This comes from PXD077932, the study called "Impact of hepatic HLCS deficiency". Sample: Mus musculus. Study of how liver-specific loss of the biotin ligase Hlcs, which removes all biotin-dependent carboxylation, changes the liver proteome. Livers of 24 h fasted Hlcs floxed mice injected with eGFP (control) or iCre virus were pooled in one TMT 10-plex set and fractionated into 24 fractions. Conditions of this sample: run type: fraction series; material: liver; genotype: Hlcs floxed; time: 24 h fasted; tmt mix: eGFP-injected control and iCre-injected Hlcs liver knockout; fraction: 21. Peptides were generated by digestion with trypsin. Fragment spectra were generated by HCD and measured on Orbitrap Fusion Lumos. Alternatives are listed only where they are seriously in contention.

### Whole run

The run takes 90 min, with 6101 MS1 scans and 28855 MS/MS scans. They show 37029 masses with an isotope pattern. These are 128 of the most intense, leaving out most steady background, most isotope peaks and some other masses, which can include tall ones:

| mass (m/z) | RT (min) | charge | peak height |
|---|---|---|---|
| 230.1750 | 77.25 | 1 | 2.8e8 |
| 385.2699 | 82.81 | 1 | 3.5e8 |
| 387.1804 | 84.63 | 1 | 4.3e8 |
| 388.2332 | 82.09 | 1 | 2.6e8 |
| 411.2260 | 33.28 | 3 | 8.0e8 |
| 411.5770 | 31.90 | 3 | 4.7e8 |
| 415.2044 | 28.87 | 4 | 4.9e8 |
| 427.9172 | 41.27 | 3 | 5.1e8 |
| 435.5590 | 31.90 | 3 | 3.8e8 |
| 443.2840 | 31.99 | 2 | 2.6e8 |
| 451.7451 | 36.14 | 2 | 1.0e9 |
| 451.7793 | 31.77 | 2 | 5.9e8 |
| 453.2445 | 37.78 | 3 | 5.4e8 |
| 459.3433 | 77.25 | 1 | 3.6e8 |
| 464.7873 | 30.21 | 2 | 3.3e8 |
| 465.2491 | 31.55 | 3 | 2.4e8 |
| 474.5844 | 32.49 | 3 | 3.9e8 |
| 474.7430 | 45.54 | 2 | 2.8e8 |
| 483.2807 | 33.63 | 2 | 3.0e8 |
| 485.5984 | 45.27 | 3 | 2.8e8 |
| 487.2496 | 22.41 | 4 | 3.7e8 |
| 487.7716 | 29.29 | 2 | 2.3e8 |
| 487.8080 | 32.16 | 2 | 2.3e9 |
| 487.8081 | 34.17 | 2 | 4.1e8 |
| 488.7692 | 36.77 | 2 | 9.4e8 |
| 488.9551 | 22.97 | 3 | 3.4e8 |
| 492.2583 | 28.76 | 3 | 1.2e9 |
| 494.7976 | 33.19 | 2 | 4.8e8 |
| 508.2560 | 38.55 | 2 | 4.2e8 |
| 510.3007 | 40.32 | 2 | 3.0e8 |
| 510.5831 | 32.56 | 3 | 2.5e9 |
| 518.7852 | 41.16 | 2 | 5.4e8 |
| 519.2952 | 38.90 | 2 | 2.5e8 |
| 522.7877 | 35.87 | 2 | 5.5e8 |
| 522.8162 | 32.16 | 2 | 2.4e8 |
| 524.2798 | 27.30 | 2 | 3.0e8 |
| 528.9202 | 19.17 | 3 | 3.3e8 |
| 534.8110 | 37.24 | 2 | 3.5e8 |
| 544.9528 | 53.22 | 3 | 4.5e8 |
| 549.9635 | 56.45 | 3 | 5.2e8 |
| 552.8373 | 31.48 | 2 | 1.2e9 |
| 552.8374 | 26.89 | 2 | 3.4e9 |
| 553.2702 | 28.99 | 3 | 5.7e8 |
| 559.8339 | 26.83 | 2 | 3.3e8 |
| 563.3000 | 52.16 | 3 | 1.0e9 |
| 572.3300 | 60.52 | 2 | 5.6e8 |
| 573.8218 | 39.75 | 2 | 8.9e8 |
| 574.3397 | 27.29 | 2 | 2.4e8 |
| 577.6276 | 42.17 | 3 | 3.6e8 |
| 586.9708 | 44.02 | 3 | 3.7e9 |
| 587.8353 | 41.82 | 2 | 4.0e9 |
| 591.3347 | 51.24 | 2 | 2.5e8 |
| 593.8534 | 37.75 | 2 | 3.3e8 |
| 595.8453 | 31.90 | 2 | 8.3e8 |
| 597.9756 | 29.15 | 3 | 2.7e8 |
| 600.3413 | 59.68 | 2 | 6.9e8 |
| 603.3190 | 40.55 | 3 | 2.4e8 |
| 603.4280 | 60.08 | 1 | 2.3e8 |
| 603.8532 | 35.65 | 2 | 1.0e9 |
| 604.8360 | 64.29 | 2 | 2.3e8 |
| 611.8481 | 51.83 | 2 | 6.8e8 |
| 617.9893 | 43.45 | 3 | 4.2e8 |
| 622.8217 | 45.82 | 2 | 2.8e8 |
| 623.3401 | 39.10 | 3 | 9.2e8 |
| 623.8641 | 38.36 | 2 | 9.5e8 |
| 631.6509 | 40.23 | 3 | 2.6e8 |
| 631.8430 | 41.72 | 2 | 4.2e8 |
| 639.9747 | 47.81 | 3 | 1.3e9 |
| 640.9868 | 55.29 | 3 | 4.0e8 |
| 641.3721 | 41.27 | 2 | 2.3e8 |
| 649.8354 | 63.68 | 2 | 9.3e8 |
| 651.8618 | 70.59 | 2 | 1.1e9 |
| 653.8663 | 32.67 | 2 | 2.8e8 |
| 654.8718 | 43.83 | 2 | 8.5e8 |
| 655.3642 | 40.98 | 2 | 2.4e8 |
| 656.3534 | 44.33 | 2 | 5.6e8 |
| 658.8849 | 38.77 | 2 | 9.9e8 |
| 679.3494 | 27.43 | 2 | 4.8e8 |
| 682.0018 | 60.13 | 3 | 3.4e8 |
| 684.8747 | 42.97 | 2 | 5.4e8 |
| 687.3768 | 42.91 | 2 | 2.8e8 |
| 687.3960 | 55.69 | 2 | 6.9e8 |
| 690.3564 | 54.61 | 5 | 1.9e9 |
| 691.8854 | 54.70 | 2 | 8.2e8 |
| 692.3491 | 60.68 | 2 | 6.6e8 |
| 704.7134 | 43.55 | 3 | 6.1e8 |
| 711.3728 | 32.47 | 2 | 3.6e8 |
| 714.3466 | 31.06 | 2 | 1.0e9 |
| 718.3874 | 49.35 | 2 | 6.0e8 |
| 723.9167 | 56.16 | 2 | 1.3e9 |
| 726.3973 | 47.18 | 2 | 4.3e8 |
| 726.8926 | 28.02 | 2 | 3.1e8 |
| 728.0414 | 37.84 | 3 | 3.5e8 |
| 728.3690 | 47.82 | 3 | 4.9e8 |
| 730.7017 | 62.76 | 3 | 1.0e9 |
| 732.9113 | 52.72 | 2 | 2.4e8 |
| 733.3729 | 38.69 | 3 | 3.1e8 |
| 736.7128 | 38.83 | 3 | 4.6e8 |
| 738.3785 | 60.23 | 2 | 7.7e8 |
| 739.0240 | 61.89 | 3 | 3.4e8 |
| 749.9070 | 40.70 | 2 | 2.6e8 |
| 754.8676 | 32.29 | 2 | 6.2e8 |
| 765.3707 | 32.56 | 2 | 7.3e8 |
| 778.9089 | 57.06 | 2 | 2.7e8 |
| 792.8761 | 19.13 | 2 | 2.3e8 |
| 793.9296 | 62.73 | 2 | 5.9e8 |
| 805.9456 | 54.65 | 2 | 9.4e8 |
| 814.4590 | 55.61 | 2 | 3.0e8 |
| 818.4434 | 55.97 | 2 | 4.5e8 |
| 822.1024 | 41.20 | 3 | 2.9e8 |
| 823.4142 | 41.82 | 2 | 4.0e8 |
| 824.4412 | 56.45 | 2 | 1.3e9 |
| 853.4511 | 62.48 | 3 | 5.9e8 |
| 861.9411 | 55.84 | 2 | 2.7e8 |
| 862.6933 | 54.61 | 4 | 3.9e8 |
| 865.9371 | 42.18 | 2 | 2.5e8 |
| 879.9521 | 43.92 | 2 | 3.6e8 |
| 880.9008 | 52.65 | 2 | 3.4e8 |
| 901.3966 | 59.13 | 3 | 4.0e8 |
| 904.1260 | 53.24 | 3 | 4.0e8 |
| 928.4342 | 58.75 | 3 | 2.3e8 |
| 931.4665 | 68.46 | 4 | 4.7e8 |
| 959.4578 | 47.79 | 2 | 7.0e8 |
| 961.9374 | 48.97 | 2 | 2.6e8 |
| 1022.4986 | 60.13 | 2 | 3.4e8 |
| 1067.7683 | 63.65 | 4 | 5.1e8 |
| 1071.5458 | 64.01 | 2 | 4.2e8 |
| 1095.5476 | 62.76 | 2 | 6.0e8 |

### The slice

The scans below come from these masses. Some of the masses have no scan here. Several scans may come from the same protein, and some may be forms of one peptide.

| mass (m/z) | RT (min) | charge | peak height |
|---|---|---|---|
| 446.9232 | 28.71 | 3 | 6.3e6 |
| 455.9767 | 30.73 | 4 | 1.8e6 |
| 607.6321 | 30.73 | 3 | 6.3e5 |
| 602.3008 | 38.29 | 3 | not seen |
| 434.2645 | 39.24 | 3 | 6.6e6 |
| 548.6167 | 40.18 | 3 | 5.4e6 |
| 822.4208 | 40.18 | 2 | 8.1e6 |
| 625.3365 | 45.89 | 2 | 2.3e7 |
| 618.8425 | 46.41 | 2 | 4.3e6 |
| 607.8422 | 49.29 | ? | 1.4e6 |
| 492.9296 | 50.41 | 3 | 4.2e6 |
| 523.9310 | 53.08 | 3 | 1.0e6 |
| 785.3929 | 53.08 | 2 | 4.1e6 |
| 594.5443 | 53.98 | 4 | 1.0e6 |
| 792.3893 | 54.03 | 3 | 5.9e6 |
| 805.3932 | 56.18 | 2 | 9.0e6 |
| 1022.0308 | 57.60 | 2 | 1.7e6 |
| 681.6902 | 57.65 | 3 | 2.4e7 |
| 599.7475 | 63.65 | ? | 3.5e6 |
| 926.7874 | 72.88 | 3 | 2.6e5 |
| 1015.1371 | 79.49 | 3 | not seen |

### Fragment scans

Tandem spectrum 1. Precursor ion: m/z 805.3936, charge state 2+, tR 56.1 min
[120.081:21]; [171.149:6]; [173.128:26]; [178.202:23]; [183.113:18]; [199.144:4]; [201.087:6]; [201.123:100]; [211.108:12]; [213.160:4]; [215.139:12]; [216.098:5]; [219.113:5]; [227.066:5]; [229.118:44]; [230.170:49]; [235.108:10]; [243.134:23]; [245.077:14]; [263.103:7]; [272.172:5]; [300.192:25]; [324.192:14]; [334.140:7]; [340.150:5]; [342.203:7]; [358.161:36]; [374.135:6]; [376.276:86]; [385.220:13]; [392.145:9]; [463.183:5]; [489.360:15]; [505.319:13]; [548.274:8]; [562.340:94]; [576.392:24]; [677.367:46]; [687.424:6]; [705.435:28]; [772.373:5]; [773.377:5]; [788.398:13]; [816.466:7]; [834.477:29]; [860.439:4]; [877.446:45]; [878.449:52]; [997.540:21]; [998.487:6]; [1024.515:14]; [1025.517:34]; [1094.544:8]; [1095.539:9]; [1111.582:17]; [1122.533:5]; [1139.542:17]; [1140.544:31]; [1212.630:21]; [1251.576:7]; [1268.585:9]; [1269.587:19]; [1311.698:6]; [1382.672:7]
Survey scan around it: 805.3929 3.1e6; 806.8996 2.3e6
Peptide matches:
1. EVLEDFAEDGEK[TMT6plex]	high, 99%
Peak identities: immonium F 120.081, AE internal 201.087, a2 201.123, b2-H2O 211.108, VL internal 213.160, LE-CO internal 215.139, FA internal 219.113, ED-H2O internal 227.066, b2 229.118, whole tag 230.170, DF-CO internal 235.108, LE internal 243.134, ED internal 245.077, DF internal 263.103, b3-H2O 324.192, DFA internal 334.140, LED-H2O internal 340.150, b3 342.203, LED internal 358.161, EDF-H2O internal 374.135, y1 376.276, EDF internal 392.145, EDFA internal 463.183, y2 505.319, y3 562.340, y4 677.367, y5-H2O 788.398, y6 877.446, y7 1024.515, y8 1139.542, y9 1268.585

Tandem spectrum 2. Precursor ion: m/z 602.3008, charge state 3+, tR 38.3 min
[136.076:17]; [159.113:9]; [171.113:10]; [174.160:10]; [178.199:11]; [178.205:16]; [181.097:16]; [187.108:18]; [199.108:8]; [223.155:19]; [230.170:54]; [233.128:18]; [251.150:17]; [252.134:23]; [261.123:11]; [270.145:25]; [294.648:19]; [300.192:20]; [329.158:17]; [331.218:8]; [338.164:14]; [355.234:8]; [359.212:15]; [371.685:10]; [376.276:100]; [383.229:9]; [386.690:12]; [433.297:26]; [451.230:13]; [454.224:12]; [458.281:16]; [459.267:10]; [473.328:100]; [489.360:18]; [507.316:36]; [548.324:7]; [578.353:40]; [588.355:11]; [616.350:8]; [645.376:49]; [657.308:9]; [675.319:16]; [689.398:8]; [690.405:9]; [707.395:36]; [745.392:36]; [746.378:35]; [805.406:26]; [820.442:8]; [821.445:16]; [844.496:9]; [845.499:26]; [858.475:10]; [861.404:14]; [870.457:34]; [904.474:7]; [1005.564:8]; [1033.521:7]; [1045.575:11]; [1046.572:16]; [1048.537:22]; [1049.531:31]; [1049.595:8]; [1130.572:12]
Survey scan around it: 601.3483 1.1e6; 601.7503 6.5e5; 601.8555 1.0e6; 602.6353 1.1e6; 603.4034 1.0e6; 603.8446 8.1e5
Peptide matches:
1. HLAEHSPYYEAMK[TMT6plex]	high, 99%
Peak identities: immonium Y 136.076, a2 223.155, whole tag 230.170, b2 251.150, b5++ 294.648, b6-H2O++ 329.158, b6++ 338.164, y1 376.276, b7++ 386.690, b4 451.230, y2 507.316, y3 578.353, b6-H2O 657.308, b6 675.319, y4 707.395, y5 870.457, y6 1033.521, y7 1130.572

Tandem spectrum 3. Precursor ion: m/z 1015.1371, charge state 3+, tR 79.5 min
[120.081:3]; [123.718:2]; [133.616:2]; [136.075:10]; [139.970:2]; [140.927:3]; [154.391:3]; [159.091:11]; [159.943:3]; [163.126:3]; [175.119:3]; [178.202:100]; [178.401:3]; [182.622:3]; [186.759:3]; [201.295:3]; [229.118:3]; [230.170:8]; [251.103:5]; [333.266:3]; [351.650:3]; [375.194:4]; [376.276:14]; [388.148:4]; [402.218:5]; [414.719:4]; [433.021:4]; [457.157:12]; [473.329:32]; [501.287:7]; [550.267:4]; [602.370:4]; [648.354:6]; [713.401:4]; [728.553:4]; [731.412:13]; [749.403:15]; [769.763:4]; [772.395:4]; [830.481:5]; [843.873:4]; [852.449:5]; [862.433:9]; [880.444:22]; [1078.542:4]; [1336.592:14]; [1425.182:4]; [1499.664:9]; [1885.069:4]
Peptide matches:
1. [TMT6plex]-GDVFTMPEDDYWSYDYVEEPK[TMT6plex]	high, 99%
Peak identities: immonium F 120.081, immonium Y 136.075, immonium W 159.091, VE internal 229.118, whole tag 230.170, SY internal 251.103, y1 376.276, b2 402.218, PEDD internal 457.157, y2 473.329, b3 501.287, y3 602.370, b4 648.354, y4-H2O 713.401, y4 731.412, b5 749.403, y5 830.481, a6 852.449, b6-H2O 862.433, b6 880.444, b10 1336.592, b11 1499.664

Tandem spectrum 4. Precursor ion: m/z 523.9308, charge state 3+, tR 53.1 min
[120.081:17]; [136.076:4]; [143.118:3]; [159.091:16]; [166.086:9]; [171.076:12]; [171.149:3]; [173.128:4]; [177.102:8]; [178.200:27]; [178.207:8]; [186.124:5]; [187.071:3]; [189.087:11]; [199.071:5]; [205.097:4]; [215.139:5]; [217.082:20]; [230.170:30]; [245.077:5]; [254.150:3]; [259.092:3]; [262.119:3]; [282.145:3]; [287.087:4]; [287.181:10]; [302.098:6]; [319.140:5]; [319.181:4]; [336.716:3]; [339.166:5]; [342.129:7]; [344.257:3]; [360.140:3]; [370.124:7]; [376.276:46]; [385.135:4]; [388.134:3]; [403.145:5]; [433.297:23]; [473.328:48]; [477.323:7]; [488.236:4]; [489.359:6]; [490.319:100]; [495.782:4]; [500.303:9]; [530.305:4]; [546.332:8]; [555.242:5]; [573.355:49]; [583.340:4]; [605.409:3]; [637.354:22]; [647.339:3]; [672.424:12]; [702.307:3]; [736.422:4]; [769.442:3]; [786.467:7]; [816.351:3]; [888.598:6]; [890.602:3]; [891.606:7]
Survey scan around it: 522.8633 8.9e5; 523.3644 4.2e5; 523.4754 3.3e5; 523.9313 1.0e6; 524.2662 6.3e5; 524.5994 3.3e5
Peptide matches:
1. TDEGLGFNVM[Oxidation]GGK[TMT6plex]	high, 99%
Peak identities: immonium F 120.081, GF-CO internal 177.102, EG internal 187.071, a2 189.087, b2-H2O 199.071, GF internal 205.097, b2 217.082, whole tag 230.170, DE internal 245.077, FN internal 262.119, y4-CH4SO++ 287.181, DEG internal 302.098, GFN internal 319.140, y4++ 319.181, y1 376.276, b4-H2O 385.135, b4 403.145, y2 433.297, y3 490.319, b6-H2O 555.242, y4-CH4SO 573.355, y4 637.354, y5-CH4SO 672.424, b7-H2O 702.307, y5 736.422, y6-CH4SO 786.467, b8-H2O 816.351

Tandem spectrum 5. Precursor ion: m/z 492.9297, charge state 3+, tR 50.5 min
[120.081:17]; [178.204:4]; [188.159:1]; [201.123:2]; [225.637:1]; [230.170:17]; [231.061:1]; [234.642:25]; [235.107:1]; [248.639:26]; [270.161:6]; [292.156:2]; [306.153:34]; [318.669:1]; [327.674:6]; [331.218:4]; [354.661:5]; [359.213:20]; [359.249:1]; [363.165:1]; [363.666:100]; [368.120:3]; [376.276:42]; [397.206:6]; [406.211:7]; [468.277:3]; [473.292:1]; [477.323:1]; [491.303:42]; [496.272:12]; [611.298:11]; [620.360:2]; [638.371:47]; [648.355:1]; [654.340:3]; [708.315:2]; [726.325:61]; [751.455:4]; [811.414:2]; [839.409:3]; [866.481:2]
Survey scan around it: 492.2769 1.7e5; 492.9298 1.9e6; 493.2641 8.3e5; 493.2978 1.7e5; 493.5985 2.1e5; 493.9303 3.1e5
Peptide matches:
1. [TMT6plex]-EHDDIFDK[TMT6plex]	high, 99%
Peak identities: immonium F 120.081, whole tag 230.170, DD internal 231.061, b2++ 248.639, b3++ 306.153, a1 331.218, b4-H2O++ 354.661, b1 359.213, y1-NH3 359.249, b4++ 363.666, HDD internal 368.120, y1 376.276, a2 468.277, y2-H2O 473.292, y2 491.303, b2 496.272, b3 611.298, y3-H2O 620.360, y3 638.371, b4-H2O 708.315, b4 726.325, y4 751.455, a5 811.414, b5 839.409, y5 866.481

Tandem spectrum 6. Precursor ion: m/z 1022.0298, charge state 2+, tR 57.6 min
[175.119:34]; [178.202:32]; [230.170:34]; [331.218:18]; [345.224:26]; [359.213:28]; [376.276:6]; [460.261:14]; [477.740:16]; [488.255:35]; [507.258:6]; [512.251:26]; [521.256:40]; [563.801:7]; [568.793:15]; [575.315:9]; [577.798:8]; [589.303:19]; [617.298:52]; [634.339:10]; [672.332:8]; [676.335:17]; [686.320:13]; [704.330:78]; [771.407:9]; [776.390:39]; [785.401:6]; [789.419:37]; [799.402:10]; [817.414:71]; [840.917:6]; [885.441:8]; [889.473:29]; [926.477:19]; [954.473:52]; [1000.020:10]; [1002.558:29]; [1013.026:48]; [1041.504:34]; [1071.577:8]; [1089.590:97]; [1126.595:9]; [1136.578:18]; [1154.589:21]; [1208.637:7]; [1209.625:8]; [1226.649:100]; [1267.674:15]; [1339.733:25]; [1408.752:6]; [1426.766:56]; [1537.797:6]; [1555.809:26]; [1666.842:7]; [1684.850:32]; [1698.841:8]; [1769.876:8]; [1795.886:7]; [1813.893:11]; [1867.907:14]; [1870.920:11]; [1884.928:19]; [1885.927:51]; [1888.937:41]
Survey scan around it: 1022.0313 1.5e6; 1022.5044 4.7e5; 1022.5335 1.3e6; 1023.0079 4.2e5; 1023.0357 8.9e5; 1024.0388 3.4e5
Peptide matches:
1. [TMT6plex]-EEESLHSIISNTEAVR	high, 99%
Peak identities: y1 175.119, whole tag 230.170, a1 331.218, y3 345.224, b1 359.213, a2 460.261, b2 488.255, b8-H2O++ 568.793, y5 575.315, b8++ 577.798, a3 589.303, b3 617.298, b9++ 634.339, y6-NH3 672.332, a4 676.335, b4-H2O 686.320, b4 704.330, y7 776.390, b12++ 785.401, a5 789.419, b5-H2O 799.402, b5 817.414, b13-H2O++ 840.917, b14++ 885.441, y8 889.473, a6 926.477, b6 954.473, y9 1002.558, precursor-H2O++ 1013.026, b7 1041.504, y10-H2O 1071.577, y10 1089.590, a8 1126.595, b8-H2O 1136.578, b8 1154.589, y11-H2O 1208.637, y11-NH3 1209.625, y11 1226.649, b9 1267.674, y12 1339.733, y13-H2O 1408.752, y13 1426.766, y14-H2O 1537.797, y14 1555.809, y15-H2O 1666.842, y15 1684.850, b13 1698.841, b14 1769.876

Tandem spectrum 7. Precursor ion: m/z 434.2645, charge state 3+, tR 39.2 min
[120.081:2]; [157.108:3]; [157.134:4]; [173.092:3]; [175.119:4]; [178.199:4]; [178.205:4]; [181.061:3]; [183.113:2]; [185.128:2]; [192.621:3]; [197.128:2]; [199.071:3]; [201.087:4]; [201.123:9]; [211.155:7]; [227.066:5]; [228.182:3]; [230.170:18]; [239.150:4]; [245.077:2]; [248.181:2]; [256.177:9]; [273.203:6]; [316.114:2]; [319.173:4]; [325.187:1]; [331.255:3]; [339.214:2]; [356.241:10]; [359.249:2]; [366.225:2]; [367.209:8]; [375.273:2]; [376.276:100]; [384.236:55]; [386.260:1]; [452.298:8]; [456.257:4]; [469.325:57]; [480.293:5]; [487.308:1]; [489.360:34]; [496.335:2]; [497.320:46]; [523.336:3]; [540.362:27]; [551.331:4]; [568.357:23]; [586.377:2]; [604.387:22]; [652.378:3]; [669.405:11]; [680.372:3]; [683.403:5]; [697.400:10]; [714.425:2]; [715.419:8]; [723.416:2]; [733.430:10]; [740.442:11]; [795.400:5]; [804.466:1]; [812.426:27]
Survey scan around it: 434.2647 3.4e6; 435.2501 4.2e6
Peptide matches:
1. RVQLAEDLK[TMT6plex]	high, 99%
Peak identities: b2-NH3++ 120.081, LA-CO internal 157.134, AE-CO internal 173.092, LA internal 185.128, b3++ 192.621, AE internal 201.087, ED-H2O internal 227.066, a2 228.182, whole tag 230.170, b2-NH3 239.150, ED internal 245.077, b2 256.177, AED internal 316.114, a3 356.241, y1-NH3 359.249, b3-H2O 366.225, b3-NH3 367.209, y1 376.276, b3 384.236, a4 469.325, b4-NH3 480.293, y2 489.360, b4 497.320, a5 540.362, b5-NH3 551.331, b5 568.357, y3-H2O 586.377, y3 604.387, a6 669.405, b6-NH3 680.372, b6 697.400, y4-H2O 715.419, y4 733.430, b7-NH3 795.400, y5 804.466, b7 812.426

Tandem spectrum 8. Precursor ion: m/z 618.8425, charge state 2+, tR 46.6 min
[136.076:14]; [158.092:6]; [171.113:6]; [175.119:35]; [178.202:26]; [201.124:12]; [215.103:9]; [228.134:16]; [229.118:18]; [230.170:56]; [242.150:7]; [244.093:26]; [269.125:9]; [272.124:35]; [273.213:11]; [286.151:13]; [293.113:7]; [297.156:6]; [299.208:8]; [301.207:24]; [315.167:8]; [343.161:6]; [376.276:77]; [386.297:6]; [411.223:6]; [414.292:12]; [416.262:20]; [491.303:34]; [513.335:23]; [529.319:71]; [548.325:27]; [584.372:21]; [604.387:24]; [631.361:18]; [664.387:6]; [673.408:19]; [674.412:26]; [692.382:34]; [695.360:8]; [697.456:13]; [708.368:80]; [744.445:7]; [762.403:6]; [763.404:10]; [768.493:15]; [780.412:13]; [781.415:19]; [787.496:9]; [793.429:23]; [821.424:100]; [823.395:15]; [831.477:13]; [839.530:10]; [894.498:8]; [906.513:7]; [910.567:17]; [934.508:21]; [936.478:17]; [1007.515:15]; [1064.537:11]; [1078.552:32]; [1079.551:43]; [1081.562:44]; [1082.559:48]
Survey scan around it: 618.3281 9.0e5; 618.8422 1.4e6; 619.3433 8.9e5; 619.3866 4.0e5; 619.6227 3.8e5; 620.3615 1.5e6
Peptide matches:
1. [TMT6plex]-AIDYEIQR	high, 99%
Peak identities: immonium Y 136.076, y1-NH3 158.092, y1 175.119, whole tag 230.170, a1 273.213, y2-NH3 286.151, b1 301.207, a2 386.297, b2 414.292, y3 416.262, b3 529.319, a4 664.387, b4 692.382, y5 708.368, a5 793.429, b5 821.424, y6 823.395, a6 906.513, b6 934.508, y7 936.478

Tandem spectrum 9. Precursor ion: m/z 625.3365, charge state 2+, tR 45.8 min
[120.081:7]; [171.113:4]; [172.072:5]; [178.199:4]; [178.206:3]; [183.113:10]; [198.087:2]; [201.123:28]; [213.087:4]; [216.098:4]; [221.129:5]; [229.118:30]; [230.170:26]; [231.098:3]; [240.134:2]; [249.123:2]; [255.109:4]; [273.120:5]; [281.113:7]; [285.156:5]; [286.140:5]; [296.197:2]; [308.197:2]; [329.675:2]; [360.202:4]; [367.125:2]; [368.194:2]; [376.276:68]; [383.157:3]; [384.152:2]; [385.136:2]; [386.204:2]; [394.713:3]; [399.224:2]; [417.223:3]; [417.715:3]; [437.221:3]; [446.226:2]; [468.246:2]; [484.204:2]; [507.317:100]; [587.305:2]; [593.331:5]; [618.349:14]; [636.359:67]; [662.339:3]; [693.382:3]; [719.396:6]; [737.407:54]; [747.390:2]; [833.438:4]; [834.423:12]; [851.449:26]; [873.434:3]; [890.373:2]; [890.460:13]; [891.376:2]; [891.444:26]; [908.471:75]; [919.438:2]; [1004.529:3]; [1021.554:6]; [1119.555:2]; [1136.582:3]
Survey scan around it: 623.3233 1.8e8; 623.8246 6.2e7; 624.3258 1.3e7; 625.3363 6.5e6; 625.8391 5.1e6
Peptide matches:
1. LDIGNTEMK[TMT6plex]	high, 99%
Peak identities: IG internal 171.113, GN internal 172.072, NT-H2O internal 198.087, a2 201.123, TE-H2O internal 213.087, NT internal 216.098, b2 229.118, whole tag 230.170, TE internal 231.098, GNT-H2O internal 255.109, GNT internal 273.120, IGN internal 285.156, DIG internal 286.140, y4-H2O++ 360.202, y1 376.276, IGNT internal 386.204, b4 399.224, y5-H2O++ 417.223, y5-NH3++ 417.715, y6-NH3++ 446.226, y2 507.317, y3-H2O 618.349, y3 636.359, y4-H2O 719.396, y4 737.407, y5-H2O 833.438, y5-NH3 834.423, y5 851.449, y6-H2O 890.460, y6-NH3 891.444, y6 908.471, y7-NH3 1004.529, y7 1021.554, y8-NH3 1119.555, y8 1136.582

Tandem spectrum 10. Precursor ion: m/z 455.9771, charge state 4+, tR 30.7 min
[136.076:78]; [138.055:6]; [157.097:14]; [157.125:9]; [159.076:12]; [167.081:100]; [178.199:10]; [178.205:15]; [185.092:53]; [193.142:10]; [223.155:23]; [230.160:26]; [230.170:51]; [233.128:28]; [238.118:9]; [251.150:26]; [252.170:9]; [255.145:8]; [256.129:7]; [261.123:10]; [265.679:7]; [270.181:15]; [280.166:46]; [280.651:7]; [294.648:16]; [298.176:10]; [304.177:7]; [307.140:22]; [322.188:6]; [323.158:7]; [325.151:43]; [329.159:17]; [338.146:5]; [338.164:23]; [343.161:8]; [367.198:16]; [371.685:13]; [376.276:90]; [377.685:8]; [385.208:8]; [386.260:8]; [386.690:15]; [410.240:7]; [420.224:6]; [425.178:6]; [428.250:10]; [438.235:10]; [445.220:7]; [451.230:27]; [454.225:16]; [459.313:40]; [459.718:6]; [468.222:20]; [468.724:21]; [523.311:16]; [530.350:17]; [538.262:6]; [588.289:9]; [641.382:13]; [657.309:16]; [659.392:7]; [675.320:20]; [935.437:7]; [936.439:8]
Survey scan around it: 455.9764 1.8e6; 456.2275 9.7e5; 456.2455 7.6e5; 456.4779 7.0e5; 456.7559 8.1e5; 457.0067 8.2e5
Against scan 2, the neutral mass is about 16.00 Da heavier. Shared peaks include that scan's b2, b4, b5++, b6, b6++, b7++ and y1. Shifted by that mass: scan 2's y2 to 523.311.
Peptide matches:
1. HLAEHSPYYEAM[Oxidation]K[TMT6plex]	high, 99%
Peak identities: immonium Y 136.076, a2 223.155, whole tag 230.170, b2 251.150, b5++ 294.648, b3-H2O 304.177, b3 322.188, b6-H2O++ 329.159, AEH internal 338.146, b6++ 338.164, y1 376.276, b7-H2O++ 377.685, b7++ 386.690, AEHS internal 425.178, b4 451.230, y2-CH4SO 459.313, b8++ 468.222, b8++ isotope 468.724, y2 523.311, y3-CH4SO 530.350, b5 588.289, b6-H2O 657.309, y4-CH4SO 659.392, b6 675.320, b8 935.437, b8 isotope 936.439

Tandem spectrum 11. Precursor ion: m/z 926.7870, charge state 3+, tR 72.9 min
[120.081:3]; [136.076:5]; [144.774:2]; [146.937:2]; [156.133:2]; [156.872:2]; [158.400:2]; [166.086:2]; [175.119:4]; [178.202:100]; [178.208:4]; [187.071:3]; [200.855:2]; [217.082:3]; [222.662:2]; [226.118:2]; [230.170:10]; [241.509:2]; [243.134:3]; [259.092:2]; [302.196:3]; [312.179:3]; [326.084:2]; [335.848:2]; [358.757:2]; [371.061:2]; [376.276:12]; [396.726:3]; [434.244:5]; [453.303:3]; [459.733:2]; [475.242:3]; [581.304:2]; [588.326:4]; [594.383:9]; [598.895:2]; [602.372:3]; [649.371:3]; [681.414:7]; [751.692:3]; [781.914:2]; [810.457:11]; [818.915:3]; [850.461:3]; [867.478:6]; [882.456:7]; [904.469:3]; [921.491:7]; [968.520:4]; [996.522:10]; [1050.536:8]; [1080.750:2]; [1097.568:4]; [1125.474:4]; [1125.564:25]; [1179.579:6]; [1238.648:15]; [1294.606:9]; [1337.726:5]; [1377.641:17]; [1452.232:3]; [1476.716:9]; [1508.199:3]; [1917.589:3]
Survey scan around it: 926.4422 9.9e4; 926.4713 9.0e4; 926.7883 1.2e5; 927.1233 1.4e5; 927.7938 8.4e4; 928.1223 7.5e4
Peptide matches:
1. [TMT6plex]-GPPLSEGEELVM[Oxidation]DEEAYVLYHR	high, 99%
Peak identities: immonium Y 136.076, y1 175.119, whole tag 230.170, y2 312.179, a3 453.303, y3 475.242, y4 588.326, b4 594.383, b5 681.414, b6 810.457, y6 850.461, b7 867.478, y7-NH3 904.469, y7 921.491, a8 968.520, b8 996.522, y8 1050.536, a9 1097.568, b9 1125.564, y9 1179.579, b10 1238.648, y10 1294.606, b11 1337.726, y11-CH4SO 1377.641, y12-CH4SO 1476.716

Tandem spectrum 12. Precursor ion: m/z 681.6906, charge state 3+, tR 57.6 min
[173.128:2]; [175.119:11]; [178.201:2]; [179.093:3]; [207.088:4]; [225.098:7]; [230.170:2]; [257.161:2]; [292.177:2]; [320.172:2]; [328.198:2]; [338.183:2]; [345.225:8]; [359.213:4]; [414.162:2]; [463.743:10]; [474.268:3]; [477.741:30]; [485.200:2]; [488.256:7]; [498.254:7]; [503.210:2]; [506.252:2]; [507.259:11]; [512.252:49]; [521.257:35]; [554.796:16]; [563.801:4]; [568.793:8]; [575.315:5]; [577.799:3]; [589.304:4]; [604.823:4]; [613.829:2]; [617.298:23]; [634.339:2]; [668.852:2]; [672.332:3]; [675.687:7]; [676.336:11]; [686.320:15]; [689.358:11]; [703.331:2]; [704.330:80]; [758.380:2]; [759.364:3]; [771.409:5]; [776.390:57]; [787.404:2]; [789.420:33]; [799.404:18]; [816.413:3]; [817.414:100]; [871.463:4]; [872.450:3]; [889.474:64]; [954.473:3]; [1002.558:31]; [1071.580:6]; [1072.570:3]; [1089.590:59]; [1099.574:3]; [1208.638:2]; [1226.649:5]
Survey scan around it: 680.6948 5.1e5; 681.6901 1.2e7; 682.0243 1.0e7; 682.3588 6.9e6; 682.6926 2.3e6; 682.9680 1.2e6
Same neutral mass as scan 6, at another charge and at about the same time. Shared peaks include scan 6's y1, y3, y5, y7, y8, y9, y10 and y11.
Peptide matches:
1. [TMT6plex]-EEESLHSIISNTEAVR	high, 99%
Peak identities: y1 175.119, HS-H2O internal 207.088, HS internal 225.098, whole tag 230.170, y2-NH3 257.161, SLH-H2O internal 320.172, y3-NH3 328.198, SLH internal 338.183, y3 345.225, b1 359.213, y4 474.268, b6++ 477.741, b2 488.256, b7-H2O++ 512.252, b7++ 521.257, b8-H2O++ 568.793, y5 575.315, b8++ 577.799, a3 589.304, y11-H2O++ 604.823, y11++ 613.829, b3 617.298, b9++ 634.339, b10-H2O++ 668.852, y6-NH3 672.332, precursor-H2O+++ 675.687, a4 676.336, b4-H2O 686.320, y6 689.358, b4 704.330, y7-H2O 758.380, y7-NH3 759.364, y7 776.390, a5 789.420, b5-H2O 799.404, b5 817.414, y8-H2O 871.463, y8-NH3 872.450, y8 889.474, b6 954.473, y9 1002.558, y10-H2O 1071.580, y10-NH3 1072.570, y10 1089.590, y11-H2O 1208.638, y11 1226.649

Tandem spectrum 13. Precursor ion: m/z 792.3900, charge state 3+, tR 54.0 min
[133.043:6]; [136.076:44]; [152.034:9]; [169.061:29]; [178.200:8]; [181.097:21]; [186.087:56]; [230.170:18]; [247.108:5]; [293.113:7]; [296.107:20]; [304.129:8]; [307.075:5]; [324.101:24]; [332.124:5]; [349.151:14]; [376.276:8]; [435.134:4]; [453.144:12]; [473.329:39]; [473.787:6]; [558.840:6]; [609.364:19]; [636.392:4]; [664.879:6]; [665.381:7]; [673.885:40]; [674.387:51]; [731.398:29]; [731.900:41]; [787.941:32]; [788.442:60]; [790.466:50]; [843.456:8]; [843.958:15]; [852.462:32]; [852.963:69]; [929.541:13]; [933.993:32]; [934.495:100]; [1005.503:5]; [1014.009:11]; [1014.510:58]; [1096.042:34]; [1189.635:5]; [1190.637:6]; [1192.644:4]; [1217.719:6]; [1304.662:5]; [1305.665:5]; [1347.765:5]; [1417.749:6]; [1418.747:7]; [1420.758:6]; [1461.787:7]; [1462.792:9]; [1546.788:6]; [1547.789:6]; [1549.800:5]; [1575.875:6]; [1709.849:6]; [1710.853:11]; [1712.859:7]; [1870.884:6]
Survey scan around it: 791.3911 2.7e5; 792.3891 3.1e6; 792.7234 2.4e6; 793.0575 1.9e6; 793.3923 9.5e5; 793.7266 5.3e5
Peptide matches:
1. GQYC[Carbamidomethyl]YELDETAVRPGYPK[TMT6plex]	high, 99%
Peak identities: immonium C(cam) 133.043, immonium Y 136.076, b2-NH3 169.061, b2 186.087, whole tag 230.170, YE internal 293.113, YC[Carbamidomethyl]-CO internal 296.107, YC[Carbamidomethyl] internal 324.101, b3-NH3 332.124, b3 349.151, y1 376.276, C[Carbamidomethyl]YE-H2O internal 435.134, C[Carbamidomethyl]YE internal 453.144, y2 473.329, y6++ 473.787, y8++ 558.840, y9++ 609.364, y3 636.392, y10-H2O++ 664.879, y10-H2O++ isotope 665.381, y10++ 673.885, y10++ isotope 674.387, y11++ 731.398, y11++ isotope 731.900, y12++ 787.941, y12++ isotope 788.442, y5 790.466, y13-H2O++ 843.456, y13-H2O++ isotope 843.958, y13++ 852.462, y6-NH3 929.541, y14++ 933.993, y15-NH3++ 1005.503, y15++ 1014.009, y9 1217.719, y11 1461.787, y11 isotope 1462.792

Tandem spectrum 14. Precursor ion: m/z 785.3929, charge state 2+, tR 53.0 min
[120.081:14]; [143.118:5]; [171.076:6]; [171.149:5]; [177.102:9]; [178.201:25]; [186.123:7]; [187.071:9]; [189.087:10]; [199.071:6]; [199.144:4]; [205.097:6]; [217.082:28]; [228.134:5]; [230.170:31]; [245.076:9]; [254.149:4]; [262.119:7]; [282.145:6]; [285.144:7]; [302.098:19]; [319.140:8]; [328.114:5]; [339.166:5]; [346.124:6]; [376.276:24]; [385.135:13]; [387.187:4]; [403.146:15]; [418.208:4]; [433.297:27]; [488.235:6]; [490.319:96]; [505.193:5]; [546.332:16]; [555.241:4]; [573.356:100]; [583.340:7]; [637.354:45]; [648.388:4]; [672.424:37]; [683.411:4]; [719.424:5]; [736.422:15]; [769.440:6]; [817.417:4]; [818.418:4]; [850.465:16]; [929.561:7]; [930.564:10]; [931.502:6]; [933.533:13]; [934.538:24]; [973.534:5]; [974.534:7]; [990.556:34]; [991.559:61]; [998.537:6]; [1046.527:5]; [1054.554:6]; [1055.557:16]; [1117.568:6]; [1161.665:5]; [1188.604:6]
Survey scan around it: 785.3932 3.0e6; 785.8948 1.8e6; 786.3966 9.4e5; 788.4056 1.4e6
The same neutral mass as scan 4, in a different charge state and at about the same time. Recurring here: that scan's b2, b4, y1, y2, y3, y4 and y5.
Peptide matches:
1. TDEGLGFNVM[Oxidation]GGK[TMT6plex]	high, 99%
Peak identities: immonium F 120.081, a2 189.087, b2-H2O 199.071, b2 217.082, GLG internal 228.134, whole tag 230.170, DEG internal 302.098, GFN internal 319.140, b3-H2O 328.114, b3 346.124, y1 376.276, b4-H2O 385.135, b4 403.146, GFNV internal 418.208, y2 433.297, y3 490.319, b6-H2O 555.241, y4-CH4SO 573.356, y4 637.354, y5-CH4SO 672.424, y5 736.422, y6 850.465, y7-CH4SO 933.533, y8-CH4SO 990.556, y8 1054.554

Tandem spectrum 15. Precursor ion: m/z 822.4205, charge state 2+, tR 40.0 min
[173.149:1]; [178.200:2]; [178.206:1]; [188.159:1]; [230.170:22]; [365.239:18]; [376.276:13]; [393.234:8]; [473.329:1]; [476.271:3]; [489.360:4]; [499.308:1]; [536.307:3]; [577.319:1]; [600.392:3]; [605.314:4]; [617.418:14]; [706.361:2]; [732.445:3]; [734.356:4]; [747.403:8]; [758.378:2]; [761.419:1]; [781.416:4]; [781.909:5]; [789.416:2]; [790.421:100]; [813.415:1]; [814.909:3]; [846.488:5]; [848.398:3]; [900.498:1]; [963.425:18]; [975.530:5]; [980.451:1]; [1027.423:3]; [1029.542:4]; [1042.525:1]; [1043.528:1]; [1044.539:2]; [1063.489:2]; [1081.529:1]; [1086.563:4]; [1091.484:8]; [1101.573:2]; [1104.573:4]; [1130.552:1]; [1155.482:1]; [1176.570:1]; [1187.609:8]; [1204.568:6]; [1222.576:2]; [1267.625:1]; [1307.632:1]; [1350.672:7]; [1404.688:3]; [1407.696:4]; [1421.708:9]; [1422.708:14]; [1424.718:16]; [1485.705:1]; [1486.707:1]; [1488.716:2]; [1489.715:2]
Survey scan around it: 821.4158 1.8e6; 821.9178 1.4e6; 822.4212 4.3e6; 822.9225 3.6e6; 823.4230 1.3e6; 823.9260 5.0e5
Peptide matches:
1. [TMT6plex]-YM[Oxidation]EENDQLK[TMT6plex]	high, 99%
Peak identities: whole tag 230.170, a1 365.239, y1 376.276, b1 393.234, b2-CH4SO 476.271, y2 489.360, y3-NH3 600.392, b3-CH4SO 605.314, y3 617.418, y4 732.445, b4-CH4SO 734.356, precursor-CH4SO++ 790.421, precursor-H2O++ 813.415, y5 846.488, b5-CH4SO 848.398, b6-CH4SO 963.425, y6 975.530, b6 1027.423, y7-H2O 1086.563, b7-CH4SO 1091.484, y7 1104.573, b7 1155.482, y8-CH4SO 1187.609, b8-CH4SO 1204.568

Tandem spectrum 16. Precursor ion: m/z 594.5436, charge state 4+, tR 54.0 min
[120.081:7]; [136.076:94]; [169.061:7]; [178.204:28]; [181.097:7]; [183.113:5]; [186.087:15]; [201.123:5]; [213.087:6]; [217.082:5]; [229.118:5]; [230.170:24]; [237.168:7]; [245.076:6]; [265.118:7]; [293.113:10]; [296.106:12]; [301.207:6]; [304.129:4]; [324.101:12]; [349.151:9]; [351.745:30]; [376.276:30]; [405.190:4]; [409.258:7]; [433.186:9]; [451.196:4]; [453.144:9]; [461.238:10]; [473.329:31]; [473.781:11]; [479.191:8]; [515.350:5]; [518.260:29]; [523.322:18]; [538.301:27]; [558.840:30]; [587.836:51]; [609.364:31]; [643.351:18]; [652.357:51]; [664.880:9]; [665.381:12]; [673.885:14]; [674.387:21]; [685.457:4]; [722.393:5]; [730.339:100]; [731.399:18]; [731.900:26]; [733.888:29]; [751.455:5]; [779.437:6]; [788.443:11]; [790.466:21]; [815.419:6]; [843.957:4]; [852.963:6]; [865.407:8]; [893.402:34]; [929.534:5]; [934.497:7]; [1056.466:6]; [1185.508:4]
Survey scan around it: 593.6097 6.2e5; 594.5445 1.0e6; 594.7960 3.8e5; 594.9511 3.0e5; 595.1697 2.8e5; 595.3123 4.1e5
The same neutral mass as scan 13, at another charge and at about the same time. Shared peaks include scan 13's b3, y1, y2, y5, y8++, y9++, y10++ and y11++.
Peptide matches:
1. GQYC[Carbamidomethyl]YELDETAVRPGYPK[TMT6plex]	high, 99%
Peak identities: immonium Y 136.076, b2-NH3 169.061, b2 186.087, whole tag 230.170, y2++ 237.168, b3 349.151, y1 376.276, C[Carbamidomethyl]YE internal 453.144, y2 473.329, y7++ 523.322, y8++ 558.840, y9++ 609.364, y10-H2O++ 664.880, y10-H2O++ isotope 665.381, y10++ 673.885, y10++ isotope 674.387, y11-H2O++ 722.393, y11++ 731.399, y11++ isotope 731.900, y5 790.466, y6-NH3 929.534

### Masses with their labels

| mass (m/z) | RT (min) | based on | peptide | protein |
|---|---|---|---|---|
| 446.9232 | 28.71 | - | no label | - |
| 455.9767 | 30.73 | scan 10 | HLAEHSPYYEAM[Oxidation]K[TMT6plex] | Trap1 |
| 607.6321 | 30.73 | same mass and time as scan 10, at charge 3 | HLAEHSPYYEAM[Oxidation]K[TMT6plex] | Trap1 |
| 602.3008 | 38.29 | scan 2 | HLAEHSPYYEAMK[TMT6plex] | Trap1 |
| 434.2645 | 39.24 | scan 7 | RVQLAEDLK[TMT6plex] | Opa1 |
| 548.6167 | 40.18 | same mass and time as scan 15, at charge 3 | [TMT6plex]-YM[Oxidation]EENDQLK[TMT6plex] | Bcap31 |
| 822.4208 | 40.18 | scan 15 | [TMT6plex]-YM[Oxidation]EENDQLK[TMT6plex] | Bcap31 |
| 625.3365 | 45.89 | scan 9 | LDIGNTEMK[TMT6plex] | Bcap31 |
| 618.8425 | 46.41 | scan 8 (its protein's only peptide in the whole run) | [TMT6plex]-AIDYEIQR | Gatb (rests on one peptide) |
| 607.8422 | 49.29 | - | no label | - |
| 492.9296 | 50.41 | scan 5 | [TMT6plex]-EHDDIFDK[TMT6plex] | Opa1 |
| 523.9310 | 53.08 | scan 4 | TDEGLGFNVM[Oxidation]GGK[TMT6plex] | Lin7a |
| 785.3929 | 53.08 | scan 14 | TDEGLGFNVM[Oxidation]GGK[TMT6plex] | Lin7a |
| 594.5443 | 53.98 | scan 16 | GQYC[Carbamidomethyl]YELDETAVRPGYPK[TMT6plex] | Vtn |
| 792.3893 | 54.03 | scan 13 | GQYC[Carbamidomethyl]YELDETAVRPGYPK[TMT6plex] | Vtn |
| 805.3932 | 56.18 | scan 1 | EVLEDFAEDGEK[TMT6plex] | Opa1 |
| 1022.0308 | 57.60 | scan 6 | [TMT6plex]-EEESLHSIISNTEAVR | Trap1 |
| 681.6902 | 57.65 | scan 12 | [TMT6plex]-EEESLHSIISNTEAVR | Trap1 |
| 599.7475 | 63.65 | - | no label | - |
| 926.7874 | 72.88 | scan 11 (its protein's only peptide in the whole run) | [TMT6plex]-GPPLSEGEELVM[Oxidation]DEEAYVLYHR | Grwd1 (rests on one peptide) |
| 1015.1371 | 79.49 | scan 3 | [TMT6plex]-GDVFTMPEDDYWSYDYVEEPK[TMT6plex] | Vtn |

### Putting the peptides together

- Scans 1, 5 and 7: 3 peptides of Dynamin-like GTPase OPA1, mitochondrial (Opa1, P58281). These scans cover residues 692-699, 912-923 and 932-940 of its 960 residues.
- Scans 2, 6, 10 and 12: 2 peptides of Heat shock protein 75 kDa, mitochondrial (Trap1, Q9CQN1). These scans cover residues 69-84 and 508-520 of its 706 residues.
- Scans 3, 13 and 16: 2 peptides of Vitronectin (Vtn, P29788). These scans cover residues 65-85 and 176-193 of its 478 residues.
- Scans 9 and 15: 2 peptides of B-cell receptor-associated protein 31 (Bcap31, Q61335). These scans cover residues 150-158 and 168-176 of its 245 residues.